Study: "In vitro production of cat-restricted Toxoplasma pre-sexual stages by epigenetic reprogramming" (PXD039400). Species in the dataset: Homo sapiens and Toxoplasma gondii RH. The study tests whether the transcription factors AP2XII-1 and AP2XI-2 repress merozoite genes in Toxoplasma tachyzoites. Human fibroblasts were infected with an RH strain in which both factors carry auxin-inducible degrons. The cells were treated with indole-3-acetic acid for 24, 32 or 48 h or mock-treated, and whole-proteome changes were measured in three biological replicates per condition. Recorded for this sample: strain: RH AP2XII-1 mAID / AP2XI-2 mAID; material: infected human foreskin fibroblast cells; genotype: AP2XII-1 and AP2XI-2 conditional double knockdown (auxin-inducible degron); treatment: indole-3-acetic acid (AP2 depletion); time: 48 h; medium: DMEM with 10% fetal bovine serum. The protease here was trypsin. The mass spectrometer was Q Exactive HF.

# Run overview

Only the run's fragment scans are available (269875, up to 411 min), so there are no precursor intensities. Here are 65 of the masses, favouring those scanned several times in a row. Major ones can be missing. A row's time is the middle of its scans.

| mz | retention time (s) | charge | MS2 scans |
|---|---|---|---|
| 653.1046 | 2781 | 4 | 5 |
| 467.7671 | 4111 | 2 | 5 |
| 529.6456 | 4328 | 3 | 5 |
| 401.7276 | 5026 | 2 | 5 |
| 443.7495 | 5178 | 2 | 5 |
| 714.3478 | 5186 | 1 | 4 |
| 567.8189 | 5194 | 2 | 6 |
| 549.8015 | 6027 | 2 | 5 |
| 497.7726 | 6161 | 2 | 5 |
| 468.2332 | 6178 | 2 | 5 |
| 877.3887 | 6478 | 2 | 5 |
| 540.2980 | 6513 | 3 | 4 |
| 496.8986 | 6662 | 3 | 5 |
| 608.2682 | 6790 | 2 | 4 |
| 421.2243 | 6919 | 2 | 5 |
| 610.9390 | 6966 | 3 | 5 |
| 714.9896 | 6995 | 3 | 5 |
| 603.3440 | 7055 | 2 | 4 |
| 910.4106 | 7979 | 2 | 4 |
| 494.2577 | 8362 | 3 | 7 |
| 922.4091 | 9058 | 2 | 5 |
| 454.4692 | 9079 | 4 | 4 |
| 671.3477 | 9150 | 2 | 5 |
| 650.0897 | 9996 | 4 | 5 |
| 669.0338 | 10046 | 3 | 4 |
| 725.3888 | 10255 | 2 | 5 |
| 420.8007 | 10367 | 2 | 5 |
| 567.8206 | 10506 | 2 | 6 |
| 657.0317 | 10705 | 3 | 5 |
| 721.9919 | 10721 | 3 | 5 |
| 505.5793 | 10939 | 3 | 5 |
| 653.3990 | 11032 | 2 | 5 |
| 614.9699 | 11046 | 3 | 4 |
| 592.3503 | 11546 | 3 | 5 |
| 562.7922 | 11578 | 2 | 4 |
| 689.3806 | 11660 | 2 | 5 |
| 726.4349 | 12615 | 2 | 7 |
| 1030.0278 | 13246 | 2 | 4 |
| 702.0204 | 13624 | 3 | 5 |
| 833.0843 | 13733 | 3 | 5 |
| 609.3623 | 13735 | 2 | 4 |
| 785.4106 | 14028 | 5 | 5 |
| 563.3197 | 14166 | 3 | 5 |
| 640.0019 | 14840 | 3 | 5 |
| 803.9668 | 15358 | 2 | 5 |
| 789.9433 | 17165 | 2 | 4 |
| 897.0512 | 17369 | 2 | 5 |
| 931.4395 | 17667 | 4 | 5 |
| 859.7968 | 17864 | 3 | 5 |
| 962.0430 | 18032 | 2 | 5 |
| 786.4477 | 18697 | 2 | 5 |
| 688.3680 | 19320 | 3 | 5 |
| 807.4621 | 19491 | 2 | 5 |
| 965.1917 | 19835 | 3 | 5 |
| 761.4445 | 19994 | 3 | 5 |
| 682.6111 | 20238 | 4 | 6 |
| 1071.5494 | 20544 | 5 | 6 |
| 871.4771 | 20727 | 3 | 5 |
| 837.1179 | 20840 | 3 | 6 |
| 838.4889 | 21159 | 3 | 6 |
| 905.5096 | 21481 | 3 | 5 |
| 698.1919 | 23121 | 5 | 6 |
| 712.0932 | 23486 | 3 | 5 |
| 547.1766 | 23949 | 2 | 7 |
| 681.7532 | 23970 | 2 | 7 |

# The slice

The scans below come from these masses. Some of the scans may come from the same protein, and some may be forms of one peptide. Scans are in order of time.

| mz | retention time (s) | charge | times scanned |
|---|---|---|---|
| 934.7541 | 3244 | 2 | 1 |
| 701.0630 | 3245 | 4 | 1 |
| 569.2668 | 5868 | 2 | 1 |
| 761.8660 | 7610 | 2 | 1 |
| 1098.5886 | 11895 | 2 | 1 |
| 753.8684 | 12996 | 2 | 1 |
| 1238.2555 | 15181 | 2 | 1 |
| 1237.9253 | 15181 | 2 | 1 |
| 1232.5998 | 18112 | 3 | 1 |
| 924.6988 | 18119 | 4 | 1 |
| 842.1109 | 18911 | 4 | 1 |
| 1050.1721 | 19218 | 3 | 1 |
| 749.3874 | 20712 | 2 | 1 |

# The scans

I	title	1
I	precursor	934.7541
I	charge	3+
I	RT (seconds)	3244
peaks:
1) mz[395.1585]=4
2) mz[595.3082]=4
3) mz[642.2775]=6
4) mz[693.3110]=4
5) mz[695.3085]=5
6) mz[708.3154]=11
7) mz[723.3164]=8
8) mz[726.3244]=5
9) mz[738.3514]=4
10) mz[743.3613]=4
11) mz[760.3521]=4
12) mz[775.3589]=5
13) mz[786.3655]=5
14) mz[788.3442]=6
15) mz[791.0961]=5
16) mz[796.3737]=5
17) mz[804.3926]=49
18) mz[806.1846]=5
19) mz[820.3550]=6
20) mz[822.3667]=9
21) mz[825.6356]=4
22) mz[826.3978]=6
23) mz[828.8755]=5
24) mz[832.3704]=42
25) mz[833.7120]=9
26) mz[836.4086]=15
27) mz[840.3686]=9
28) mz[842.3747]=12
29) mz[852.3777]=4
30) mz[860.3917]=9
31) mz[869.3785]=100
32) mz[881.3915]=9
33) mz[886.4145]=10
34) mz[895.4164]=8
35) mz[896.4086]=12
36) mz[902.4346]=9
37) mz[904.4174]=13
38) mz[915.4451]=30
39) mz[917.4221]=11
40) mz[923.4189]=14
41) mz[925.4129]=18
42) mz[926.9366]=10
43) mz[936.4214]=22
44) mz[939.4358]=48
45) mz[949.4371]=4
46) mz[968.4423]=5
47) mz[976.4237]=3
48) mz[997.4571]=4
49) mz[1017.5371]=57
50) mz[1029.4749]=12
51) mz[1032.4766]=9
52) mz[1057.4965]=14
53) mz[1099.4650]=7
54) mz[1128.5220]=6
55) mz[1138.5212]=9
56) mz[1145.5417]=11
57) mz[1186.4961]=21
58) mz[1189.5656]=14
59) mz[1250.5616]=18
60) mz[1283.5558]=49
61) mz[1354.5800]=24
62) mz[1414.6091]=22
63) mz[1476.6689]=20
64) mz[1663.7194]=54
Potential peptides:
- AAC[+57.0215]PAC[+57.0215]LHEKPPDAPSC[+57.0215]PSC[+57.0215]GVTYR as its M+1 isotope - probable
Peak identities: 595.3082 [y5] | 642.2775 [y11++] | 708.3154 [int. PAC[+57.0215]LHE] | 832.3704 [y15++] | 833.7120 [y22+++] | 842.3747 [y7] | 881.3915 [b8] | 896.4086 [y16++] | 939.4358 [y8] | 1029.4749 [y18++] | 1099.4650 [y9] | 1138.5212 [b10] | 1186.4961 [y10] | 1283.5558 [y11] | 1354.5800 [y12] | 1663.7194 [y15]

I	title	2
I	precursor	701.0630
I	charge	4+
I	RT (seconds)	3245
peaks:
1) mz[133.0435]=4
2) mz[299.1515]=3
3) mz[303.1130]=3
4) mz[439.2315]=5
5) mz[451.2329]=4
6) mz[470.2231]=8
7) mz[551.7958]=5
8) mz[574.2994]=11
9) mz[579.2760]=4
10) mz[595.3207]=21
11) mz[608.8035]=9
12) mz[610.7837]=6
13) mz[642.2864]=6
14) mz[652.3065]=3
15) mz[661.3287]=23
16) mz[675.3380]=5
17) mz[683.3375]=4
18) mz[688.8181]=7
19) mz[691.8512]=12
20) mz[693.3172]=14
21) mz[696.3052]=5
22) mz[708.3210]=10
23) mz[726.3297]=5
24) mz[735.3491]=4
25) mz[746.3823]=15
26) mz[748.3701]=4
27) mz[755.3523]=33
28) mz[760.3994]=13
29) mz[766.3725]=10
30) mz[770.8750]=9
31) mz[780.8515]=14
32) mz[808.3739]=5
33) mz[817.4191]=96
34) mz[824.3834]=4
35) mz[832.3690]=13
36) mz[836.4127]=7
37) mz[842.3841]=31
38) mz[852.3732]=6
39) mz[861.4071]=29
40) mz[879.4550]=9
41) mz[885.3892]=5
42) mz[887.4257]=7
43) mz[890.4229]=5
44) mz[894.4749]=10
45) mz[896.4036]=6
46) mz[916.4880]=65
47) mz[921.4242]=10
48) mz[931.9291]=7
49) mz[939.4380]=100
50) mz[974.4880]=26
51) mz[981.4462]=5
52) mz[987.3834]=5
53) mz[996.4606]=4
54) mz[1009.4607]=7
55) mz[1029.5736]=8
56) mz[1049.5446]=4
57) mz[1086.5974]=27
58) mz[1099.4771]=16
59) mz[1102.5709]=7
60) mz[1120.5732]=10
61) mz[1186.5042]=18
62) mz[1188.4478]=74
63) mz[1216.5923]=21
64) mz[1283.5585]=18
Potential peptides:
- AAC[+57.0215]PAC[+57.0215]LHEKPPDAPSC[+57.0215]PSC[+57.0215]GVTYR - probable
Peak identities: 133.0435 [immonium C(cam)] | 303.1130 [b3] | 439.2315 [y3] | 470.2231 [y8++] | 579.2760 [int. PAC[+57.0215]LH] | 595.3207 [y5] | 642.2864 [y11++] | 755.3523 [y6] | 808.3739 [b15++] | 824.3834 [y7-H2O] | 832.3690 [y15++] | 842.3841 [y7] | 921.4242 [y8-H2O] | 939.4380 [y8] | 1099.4771 [y9] | 1186.5042 [y10] | 1283.5585 [y11]

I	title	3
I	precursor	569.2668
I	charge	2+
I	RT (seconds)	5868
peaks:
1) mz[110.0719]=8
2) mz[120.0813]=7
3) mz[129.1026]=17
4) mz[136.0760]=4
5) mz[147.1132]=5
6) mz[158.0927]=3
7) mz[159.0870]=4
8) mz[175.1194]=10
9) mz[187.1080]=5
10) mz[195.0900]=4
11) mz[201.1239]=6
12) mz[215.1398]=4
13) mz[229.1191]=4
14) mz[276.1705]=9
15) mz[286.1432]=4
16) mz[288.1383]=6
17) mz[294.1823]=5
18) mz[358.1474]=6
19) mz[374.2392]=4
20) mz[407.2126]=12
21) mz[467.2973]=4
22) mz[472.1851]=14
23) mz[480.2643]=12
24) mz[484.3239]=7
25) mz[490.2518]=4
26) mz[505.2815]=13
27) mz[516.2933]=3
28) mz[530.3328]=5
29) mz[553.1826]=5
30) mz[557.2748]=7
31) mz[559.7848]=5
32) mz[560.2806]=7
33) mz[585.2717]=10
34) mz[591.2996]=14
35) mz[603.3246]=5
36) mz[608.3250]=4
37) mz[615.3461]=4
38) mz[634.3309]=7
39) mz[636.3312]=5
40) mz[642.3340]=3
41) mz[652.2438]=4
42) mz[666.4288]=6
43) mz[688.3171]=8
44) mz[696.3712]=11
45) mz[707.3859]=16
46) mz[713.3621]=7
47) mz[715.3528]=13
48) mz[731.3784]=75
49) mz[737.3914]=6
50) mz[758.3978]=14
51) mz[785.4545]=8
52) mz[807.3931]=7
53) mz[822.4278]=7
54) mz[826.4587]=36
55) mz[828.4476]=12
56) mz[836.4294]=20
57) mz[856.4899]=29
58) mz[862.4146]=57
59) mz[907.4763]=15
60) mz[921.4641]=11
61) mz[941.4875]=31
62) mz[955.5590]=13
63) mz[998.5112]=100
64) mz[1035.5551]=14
Potential peptides:
- DGEEVQWFK - probable
Peak identities: 120.0813 [immonium F] | 129.1026 [y1-H2O] | 147.1132 [y1] | 294.1823 [y2] | 480.2643 [y3] | 591.2996 [y4-NH3] | 608.3250 [y4] | 707.3859 [y5] | 836.4294 [y6]
Probable second peptide in the scan: FKMPEMNIK [z=2] - 276.1705 [b2] | 374.2392 [y3] | 407.2126 [b3] | 505.2815 [y4] | 731.3784 [y6] | 862.4146 [y7]

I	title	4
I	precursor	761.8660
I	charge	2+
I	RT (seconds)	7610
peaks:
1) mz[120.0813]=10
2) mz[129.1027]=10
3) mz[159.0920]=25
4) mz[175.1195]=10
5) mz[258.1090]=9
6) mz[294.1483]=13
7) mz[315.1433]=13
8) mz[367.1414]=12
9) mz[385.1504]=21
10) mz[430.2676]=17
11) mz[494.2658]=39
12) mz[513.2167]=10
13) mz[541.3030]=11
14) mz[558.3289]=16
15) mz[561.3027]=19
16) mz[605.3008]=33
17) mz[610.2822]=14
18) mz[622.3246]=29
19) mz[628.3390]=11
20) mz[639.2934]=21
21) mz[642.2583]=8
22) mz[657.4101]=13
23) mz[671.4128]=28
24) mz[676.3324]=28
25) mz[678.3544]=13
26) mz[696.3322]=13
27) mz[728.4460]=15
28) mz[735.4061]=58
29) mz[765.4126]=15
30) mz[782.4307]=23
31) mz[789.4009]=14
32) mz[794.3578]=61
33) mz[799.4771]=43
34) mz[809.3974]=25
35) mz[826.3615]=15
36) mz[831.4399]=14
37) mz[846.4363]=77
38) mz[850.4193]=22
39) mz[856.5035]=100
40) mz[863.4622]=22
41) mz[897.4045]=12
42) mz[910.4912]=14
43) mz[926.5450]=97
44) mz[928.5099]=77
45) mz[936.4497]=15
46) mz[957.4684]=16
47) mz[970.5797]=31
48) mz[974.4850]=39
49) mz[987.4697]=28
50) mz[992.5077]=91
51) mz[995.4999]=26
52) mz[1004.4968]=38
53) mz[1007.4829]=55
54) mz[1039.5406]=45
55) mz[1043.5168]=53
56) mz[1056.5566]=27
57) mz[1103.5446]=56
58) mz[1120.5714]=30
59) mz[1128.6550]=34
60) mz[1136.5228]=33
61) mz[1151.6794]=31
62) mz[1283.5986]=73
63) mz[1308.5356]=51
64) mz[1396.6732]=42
Potential peptides:
- ESWQEQIQSLM[+15.9949]K - secure
Peak identities: 129.1027 [y1-H2O] | 159.0920 [immonium W] | 294.1483 [y2] | 385.1504 [b3-H2O] | 430.2676 [y4-CH4SO] | 494.2658 [y4] | 513.2167 [b4-H2O] | 558.3289 [y5-CH4SO] | 605.3008 [y5-NH3] | 622.3246 [y5] | 642.2583 [b5-H2O] | 671.4128 [y6-CH4SO] | 735.4061 [y6] | 846.4363 [y7-NH3] | 863.4622 [y7] | 928.5099 [y8-CH4SO] | 974.4850 [y8-H2O] | 992.5077 [y8] | 1103.5446 [y9-NH3] | 1120.5714 [y9]

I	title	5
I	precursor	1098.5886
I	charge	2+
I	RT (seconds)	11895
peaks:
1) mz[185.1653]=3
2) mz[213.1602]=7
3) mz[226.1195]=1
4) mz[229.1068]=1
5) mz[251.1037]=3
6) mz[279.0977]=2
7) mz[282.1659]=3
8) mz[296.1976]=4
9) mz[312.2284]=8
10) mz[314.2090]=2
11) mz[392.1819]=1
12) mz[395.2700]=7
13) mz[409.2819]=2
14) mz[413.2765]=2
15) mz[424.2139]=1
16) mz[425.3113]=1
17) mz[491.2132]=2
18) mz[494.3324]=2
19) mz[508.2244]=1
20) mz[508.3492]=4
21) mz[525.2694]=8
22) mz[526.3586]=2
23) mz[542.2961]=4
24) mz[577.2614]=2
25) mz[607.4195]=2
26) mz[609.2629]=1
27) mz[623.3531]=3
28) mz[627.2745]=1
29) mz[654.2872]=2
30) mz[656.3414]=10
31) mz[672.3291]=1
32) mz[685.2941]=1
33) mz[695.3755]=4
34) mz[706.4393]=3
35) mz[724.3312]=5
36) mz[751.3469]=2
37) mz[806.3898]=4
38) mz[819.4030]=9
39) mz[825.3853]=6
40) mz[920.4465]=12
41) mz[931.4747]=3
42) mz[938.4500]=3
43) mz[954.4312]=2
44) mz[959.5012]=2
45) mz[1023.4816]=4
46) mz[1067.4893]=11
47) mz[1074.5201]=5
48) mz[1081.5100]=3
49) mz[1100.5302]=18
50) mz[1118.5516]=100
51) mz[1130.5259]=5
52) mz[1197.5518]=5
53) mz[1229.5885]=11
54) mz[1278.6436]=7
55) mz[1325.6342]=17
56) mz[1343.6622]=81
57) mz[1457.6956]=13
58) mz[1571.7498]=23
Potential peptides:
- VLVITVNNPQPTTYNFTFK - secure
Peak identities: 185.1653 [a2] | 213.1602 [b2] | 226.1195 [int. PQ] | 296.1976 [int. VIT-H2O] | 312.2284 [b3] | 314.2090 [int. VIT] | 413.2765 [int. VITV] | 425.3113 [b4] | 508.3492 [b5-H2O] | 525.2694 [y4-NH3] | 526.3586 [b5] | 542.2961 [y4] | 577.2614 [int. PTTYN] | 607.4195 [b6-H2O] | 656.3414 [y5] | 672.3291 [y11++] | 724.3312 [int. PTTYNF] | 819.4030 [y6] | 920.4465 [y7] | 1100.5302 [y9-H2O] | 1118.5516 [y9] | 1229.5885 [y10-NH3] | 1343.6622 [y11] | 1457.6956 [y12] | 1571.7498 [y13]

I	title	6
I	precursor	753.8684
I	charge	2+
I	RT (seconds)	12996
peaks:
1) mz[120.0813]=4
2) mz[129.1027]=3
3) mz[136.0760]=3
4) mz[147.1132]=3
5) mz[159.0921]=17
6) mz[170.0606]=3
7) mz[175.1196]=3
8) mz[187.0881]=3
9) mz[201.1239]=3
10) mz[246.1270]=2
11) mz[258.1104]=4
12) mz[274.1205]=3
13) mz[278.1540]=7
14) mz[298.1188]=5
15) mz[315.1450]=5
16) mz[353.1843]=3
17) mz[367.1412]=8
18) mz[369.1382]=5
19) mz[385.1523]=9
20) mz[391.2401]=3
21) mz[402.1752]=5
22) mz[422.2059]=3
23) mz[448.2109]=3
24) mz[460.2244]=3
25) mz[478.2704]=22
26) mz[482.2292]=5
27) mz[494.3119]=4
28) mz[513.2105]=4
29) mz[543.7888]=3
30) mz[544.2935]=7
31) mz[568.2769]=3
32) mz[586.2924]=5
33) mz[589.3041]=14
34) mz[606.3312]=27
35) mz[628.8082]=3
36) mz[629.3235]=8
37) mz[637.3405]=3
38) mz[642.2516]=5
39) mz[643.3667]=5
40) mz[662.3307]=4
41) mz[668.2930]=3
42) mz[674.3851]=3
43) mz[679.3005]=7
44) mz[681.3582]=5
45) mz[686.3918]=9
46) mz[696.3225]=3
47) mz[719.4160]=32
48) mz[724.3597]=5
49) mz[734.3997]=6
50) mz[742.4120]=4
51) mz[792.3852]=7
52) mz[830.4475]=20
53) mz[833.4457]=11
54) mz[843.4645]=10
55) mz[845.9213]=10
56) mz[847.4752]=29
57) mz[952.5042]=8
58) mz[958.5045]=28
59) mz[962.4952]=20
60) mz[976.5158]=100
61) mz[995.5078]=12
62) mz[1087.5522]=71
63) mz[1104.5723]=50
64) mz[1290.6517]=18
Relative to scan 4, the neutral mass is about 16.00 Da lighter. Shifted by that mass: scan 4's y2 to 278.1540, y4 to 478.2704, y5 to 606.3312, y6 to 719.4160, y7 to 847.4752.
Potential peptides:
- ESWQEQIQSLMK - secure
Peak identities: 129.1027 [y1-H2O] | 147.1132 [y1] | 159.0921 [immonium W] | 201.1239 [int. SL] | 258.1104 [int. QE] | 274.1205 [int. SW] | 278.1540 [y2] | 315.1450 [int. WQ] | 385.1523 [b3-H2O] | 391.2401 [y3] | 402.1752 [int. SWQ] | 460.2244 [int. QSLM] | 478.2704 [y4] | 513.2105 [b4-H2O] | 543.7888 [y9-H2O++] | 589.3041 [y5-NH3] | 606.3312 [y5] | 642.2516 [b5-H2O] | 719.4160 [y6] | 830.4475 [y7-NH3] | 847.4752 [y7] | 958.5045 [y8-H2O] | 976.5158 [y8] | 1087.5522 [y9-NH3] | 1104.5723 [y9] | 1290.6517 [y10]

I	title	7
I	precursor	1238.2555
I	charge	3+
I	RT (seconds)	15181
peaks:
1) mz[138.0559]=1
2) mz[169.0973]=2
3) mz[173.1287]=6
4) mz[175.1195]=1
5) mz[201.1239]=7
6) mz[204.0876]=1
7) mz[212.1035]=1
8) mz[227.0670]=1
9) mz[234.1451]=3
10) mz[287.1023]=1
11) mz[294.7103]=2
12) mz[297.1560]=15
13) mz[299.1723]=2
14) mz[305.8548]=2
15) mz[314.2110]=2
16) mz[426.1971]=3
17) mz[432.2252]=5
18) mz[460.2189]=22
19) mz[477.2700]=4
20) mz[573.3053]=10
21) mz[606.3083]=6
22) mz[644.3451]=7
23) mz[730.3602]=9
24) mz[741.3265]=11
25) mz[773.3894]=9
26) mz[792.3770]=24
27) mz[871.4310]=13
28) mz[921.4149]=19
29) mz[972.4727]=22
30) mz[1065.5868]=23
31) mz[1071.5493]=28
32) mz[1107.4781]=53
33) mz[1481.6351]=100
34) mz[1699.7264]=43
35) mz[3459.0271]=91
Potential peptides:
- SLIPAQYIAEAQVIQM[+15.9949]LQGC[+57.0215]PYNGEEGEEKDSK as its M+1 isotope - uncertain
- SLIPAQYIAEAQVIQ[+0.9840]M[+15.9949]LQGC[+57.0215]PYNGEEGEEKDSK - outside chance
- SLIPAQ[+0.9840]YIAEAQVIQM[+15.9949]LQGC[+57.0215]PYNGEEGEEKDSK - outside chance
- SLIPAQYIAEAQ[+0.9840]VIQM[+15.9949]LQGC[+57.0215]PYNGEEGEEKDSK - outside chance
Peak identities under the best match: 169.0973 [int. PA] | 173.1287 [a2] | 201.1239 [b2] | 234.1451 [y2] | 297.1560 [int. PAQ] | 299.1723 [int. AQV] | 314.2110 [b3] | 460.2189 [int. PAQY] | 477.2700 [y4] | 573.3053 [int. PAQYI] | 606.3083 [y5] | 644.3451 [int. PAQYIA] | 741.3265 [y13++] | 792.3770 [y7] | 921.4149 [y8] | 1107.4781 [y10] | 1481.6351 [y13]

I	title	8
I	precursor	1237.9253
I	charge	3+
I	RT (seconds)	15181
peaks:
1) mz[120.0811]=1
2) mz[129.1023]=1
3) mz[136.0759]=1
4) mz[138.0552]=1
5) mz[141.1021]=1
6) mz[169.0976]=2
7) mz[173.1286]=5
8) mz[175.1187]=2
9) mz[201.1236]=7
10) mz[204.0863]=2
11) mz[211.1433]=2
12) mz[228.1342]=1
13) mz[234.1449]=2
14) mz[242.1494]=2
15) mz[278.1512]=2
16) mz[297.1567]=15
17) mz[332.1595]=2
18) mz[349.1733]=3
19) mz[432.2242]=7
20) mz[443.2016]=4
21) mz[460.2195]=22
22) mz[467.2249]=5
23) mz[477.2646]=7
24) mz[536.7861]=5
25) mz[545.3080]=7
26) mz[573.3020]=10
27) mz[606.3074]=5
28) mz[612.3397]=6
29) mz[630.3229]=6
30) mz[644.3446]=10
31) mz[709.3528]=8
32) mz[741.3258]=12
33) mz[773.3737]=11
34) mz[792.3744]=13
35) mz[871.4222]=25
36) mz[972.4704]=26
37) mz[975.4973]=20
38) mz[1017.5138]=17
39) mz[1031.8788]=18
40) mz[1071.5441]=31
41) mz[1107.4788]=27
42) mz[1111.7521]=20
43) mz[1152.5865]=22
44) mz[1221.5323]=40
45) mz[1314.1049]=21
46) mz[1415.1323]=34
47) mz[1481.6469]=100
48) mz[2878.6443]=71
Potential peptides:
- SLIPAQYIAEAQVIQM[+15.9949]LQGC[+57.0215]PYNGEEGEEKDSK - probable
Peak identities: 129.1023 [y1-H2O] | 136.0759 [immonium Y] | 173.1286 [a2] | 201.1236 [b2] | 234.1449 [y2] | 297.1567 [int. PAQ] | 349.1733 [y3] | 460.2195 [int. PAQY] | 477.2646 [y4] | 573.3020 [int. PAQYI] | 606.3074 [y5] | 644.3446 [int. PAQYIA] | 741.3258 [y13++] | 792.3744 [y7] | 1107.4788 [y10] | 1221.5323 [y11] | 1481.6469 [y13]

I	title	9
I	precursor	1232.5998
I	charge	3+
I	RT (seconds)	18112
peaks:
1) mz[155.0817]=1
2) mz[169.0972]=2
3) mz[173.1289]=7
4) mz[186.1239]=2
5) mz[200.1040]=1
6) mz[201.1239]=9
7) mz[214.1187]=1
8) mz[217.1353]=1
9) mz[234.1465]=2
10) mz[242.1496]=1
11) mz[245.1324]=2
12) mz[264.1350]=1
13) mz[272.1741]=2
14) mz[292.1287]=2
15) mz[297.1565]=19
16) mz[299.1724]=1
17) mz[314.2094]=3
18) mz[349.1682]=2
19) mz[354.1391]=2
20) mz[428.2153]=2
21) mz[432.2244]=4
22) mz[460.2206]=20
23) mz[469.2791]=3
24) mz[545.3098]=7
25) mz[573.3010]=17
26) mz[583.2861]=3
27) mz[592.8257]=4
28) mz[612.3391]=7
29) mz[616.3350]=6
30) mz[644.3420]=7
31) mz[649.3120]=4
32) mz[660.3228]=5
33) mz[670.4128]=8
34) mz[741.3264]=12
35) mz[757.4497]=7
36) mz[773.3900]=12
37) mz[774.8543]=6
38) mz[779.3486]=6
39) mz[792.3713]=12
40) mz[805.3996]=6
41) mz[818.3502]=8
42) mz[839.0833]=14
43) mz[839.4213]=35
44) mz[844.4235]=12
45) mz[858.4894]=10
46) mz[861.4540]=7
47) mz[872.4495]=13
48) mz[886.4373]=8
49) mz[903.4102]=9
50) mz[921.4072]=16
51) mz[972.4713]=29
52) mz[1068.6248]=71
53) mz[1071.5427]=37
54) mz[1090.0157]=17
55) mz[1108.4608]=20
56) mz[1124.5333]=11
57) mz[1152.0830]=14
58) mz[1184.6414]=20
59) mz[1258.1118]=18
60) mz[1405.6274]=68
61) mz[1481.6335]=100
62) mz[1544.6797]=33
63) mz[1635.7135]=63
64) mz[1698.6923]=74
Against scan 8, this peptide measures about 15.98 Da lighter. Recurring here: that scan's b2, y2, y3, y7, y13 and y13++.
Potential peptides:
- SLIPAQYIAEAQVIQMLQGC[+57.0215]PYNGEEGEEKDSK - probable
Peak identities: 173.1289 [a2] | 201.1239 [b2] | 234.1465 [y2] | 297.1565 [int. PAQ] | 299.1724 [int. AQV] | 314.2094 [b3] | 349.1682 [y3] | 428.2153 [int. EAQV] | 460.2206 [int. PAQY] | 469.2791 [int. QVIQ] | 573.3010 [int. PAQYI] | 644.3420 [int. PAQYIA] | 741.3264 [y13++] | 792.3713 [y7] | 903.4102 [y8-H2O] | 921.4072 [y8] | 1405.6274 [y25++] | 1481.6335 [y13] | 1698.6923 [y15]

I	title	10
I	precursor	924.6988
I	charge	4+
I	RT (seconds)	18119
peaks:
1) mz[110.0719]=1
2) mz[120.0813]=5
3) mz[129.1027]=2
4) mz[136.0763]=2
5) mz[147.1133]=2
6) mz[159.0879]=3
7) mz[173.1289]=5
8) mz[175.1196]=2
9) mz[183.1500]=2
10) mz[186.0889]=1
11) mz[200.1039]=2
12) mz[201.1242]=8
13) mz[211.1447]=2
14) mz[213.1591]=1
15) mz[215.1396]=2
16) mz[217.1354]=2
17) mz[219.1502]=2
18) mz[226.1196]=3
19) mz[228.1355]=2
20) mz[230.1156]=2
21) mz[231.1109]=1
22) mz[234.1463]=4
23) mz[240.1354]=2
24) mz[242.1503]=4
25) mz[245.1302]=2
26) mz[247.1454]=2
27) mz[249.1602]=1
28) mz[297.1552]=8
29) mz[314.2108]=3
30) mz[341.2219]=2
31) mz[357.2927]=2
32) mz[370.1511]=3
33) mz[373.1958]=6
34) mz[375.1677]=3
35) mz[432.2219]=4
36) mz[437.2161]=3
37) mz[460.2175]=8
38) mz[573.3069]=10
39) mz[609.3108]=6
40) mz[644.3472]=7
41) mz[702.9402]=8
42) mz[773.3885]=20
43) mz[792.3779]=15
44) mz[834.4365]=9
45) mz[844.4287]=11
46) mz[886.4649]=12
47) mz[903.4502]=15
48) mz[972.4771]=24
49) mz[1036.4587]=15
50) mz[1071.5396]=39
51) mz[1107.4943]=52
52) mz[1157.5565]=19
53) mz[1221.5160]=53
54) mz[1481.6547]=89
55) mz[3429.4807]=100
Same neutral mass as scan 9, in a different charge state and at about the same time. Shared peaks include that scan's b2, b3, y2, y7 and y13.
Potential peptides:
- SLIPAQYIAEAQVIQMLQGC[+57.0215]PYNGEEGEEKDSK - probable
Peak identities: 129.1027 [y1-H2O] | 136.0763 [immonium Y] | 147.1133 [y1] | 173.1289 [a2] | 201.1242 [b2] | 234.1463 [y2] | 297.1552 [int. PAQ] | 314.2108 [b3] | 341.2219 [int. QVI] | 373.1958 [int. IQM] | 375.1677 [int. PYN] | 573.3069 [int. PAQYI] | 644.3472 [int. PAQYIA] | 792.3779 [y7] | 1107.4943 [y10] | 1221.5160 [y11] | 1481.6547 [y13]

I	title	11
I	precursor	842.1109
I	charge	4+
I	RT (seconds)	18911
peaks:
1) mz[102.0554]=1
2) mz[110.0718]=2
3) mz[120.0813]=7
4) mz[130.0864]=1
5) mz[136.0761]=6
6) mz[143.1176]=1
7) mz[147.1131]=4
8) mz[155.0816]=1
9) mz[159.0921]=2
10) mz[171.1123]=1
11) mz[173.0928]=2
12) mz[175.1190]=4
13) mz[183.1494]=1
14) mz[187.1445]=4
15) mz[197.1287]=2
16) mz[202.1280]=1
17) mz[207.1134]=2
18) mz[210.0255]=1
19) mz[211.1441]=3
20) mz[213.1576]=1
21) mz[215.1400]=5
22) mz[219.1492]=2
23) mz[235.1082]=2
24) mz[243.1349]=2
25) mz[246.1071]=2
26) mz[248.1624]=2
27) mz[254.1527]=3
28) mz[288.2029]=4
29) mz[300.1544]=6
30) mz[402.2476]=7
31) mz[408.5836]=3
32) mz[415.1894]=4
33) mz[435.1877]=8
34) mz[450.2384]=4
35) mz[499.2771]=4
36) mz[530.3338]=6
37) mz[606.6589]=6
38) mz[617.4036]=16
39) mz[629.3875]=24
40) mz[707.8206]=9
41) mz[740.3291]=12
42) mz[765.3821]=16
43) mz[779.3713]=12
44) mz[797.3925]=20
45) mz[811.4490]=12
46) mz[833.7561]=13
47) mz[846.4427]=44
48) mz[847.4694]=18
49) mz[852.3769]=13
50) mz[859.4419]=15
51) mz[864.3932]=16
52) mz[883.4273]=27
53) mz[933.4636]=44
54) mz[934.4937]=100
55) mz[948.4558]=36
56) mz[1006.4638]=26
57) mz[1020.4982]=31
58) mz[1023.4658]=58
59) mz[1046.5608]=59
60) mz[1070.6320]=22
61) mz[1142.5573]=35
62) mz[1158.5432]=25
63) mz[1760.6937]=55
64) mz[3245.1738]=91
Potential peptides: unassigned

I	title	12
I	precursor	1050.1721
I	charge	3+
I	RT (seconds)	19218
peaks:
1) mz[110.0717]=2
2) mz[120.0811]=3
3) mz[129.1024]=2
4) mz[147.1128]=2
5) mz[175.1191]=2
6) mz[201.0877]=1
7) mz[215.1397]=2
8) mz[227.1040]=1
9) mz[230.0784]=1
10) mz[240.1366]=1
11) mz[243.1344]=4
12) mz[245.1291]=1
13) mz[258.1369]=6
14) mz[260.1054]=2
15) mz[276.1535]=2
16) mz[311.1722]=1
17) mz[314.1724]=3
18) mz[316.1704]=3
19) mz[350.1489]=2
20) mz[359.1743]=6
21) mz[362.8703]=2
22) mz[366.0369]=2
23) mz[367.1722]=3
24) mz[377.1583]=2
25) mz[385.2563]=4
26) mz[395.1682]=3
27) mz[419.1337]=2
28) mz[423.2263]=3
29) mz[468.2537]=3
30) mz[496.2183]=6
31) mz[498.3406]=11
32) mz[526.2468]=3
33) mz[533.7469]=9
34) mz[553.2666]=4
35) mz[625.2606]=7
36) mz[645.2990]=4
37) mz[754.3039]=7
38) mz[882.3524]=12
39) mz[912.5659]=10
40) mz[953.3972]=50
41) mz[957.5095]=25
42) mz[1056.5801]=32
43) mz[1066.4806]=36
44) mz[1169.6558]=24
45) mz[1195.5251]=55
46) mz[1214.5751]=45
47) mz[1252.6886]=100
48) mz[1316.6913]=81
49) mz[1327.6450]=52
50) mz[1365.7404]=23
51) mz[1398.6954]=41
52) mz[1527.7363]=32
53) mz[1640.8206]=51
Potential peptides:
- [+42.0106]-TNHTEEQALELEALEALFTREEEFEK - secure
Peak identities: 110.0717 [immonium H] | 120.0811 [immonium F] | 129.1024 [y1-H2O] | 147.1128 [y1] | 201.0877 [int. EA] | 215.1397 [int. LE-CO] | 243.1344 [int. LE] | 276.1535 [y2] | 314.1724 [int. ALE] | 367.1722 [a3] | 377.1583 [b3-H2O] | 395.1682 [b3] | 423.2263 [y3] | 496.2183 [b4] | 533.7469 [b9++] | 625.2606 [b5] | 754.3039 [b6] | 882.3524 [b7] | 953.3972 [b8] | 1066.4806 [b9] | 1195.5251 [b10] | 1214.5751 [y9] | 1327.6450 [y10] | 1398.6954 [y11] | 1527.7363 [y12] | 1640.8206 [y13]

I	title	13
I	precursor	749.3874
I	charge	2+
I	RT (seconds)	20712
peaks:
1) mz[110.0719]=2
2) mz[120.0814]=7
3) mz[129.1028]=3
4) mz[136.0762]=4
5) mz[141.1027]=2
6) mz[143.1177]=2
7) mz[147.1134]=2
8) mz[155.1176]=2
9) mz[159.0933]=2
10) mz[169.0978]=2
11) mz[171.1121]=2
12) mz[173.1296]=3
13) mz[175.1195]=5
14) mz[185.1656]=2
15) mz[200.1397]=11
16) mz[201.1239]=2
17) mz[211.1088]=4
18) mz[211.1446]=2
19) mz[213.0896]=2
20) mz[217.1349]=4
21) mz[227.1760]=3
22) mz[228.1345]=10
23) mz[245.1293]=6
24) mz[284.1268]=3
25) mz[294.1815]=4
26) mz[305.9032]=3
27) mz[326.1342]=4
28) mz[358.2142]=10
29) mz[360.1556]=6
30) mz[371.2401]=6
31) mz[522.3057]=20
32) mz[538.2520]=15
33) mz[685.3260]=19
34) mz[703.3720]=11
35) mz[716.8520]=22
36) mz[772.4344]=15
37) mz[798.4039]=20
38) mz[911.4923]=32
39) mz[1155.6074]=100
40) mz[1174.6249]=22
Potential peptides:
- NLDPFLLFDEFK - secure
Peak identities: 120.0814 [immonium F] | 129.1028 [y1-H2O] | 147.1134 [y1] | 200.1397 [a2] | 211.1088 [b2-NH3] | 213.0896 [int. DP] | 217.1349 [int. PF-CO] | 227.1760 [int. LL] | 228.1345 [b2] | 245.1293 [int. PF] | 294.1815 [y2] | 326.1342 [b3-NH3] | 358.2142 [int. PFL] | 360.1556 [int. DPF] | 538.2520 [y4] | 685.3260 [y5] | 798.4039 [y6] | 911.4923 [y7] | 1155.6074 [y9]

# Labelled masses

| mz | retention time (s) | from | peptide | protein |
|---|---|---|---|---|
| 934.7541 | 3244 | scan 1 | AAC[+57.0215]PAC[+57.0215]LHEKPPDAPSC[+57.0215]PSC[+57.0215]GVTYR as its M+1 isotope | Glutaredoxin domain-containing protein (B9Q1D6) |
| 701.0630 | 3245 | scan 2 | AAC[+57.0215]PAC[+57.0215]LHEKPPDAPSC[+57.0215]PSC[+57.0215]GVTYR | Glutaredoxin domain-containing protein (B9Q1D6) |
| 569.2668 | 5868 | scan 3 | DGEEVQWFK | Uncharacterized protein (B6KHK6) |
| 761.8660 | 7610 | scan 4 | ESWQEQIQSLM[+15.9949]K | Uncharacterized protein (B6KHK6) |
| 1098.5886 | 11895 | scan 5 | VLVITVNNPQPTTYNFTFK | Uncharacterized protein (B6KHK6) |
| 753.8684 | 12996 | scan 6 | ESWQEQIQSLMK | Uncharacterized protein (B6KHK6) |
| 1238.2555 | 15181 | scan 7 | SLIPAQYIAEAQVIQM[+15.9949]LQGC[+57.0215]PYNGEEGEEKDSK as its M+1 isotope (only a guess) | Glutaredoxin domain-containing protein (B9Q1D6), if the peptide is right |
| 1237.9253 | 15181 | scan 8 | SLIPAQYIAEAQVIQM[+15.9949]LQGC[+57.0215]PYNGEEGEEKDSK | Glutaredoxin domain-containing protein (B9Q1D6) |
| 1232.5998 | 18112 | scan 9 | SLIPAQYIAEAQVIQMLQGC[+57.0215]PYNGEEGEEKDSK | Glutaredoxin domain-containing protein (B9Q1D6) |
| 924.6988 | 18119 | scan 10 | SLIPAQYIAEAQVIQMLQGC[+57.0215]PYNGEEGEEKDSK | Glutaredoxin domain-containing protein (B9Q1D6) |
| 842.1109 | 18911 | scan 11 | not assigned | - |
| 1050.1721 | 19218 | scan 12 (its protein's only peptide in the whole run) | [+42.0106]-TNHTEEQALELEALEALFTREEEFEK | RWD domain-containing protein (A0A0F7UUG0) (rests on one peptide) |
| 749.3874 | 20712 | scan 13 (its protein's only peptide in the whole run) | NLDPFLLFDEFK | PIR (rests on one peptide) |

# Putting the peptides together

- Scans 1, 2, 8, 9 and 10: 2 peptides of Glutaredoxin domain-containing protein (BN1205_080820, B9Q1D6, Toxoplasma gondii). These scans cover residues 186-243 of its 272 residues. Scan 7 may belong here too.
- Scans 3, 4, 5 and 6: 3 peptides of Uncharacterized protein (BN1205_001870, B6KHK6, Toxoplasma gondii). These scans cover residues 147-155, 189-207 and 213-224 of its 229 residues.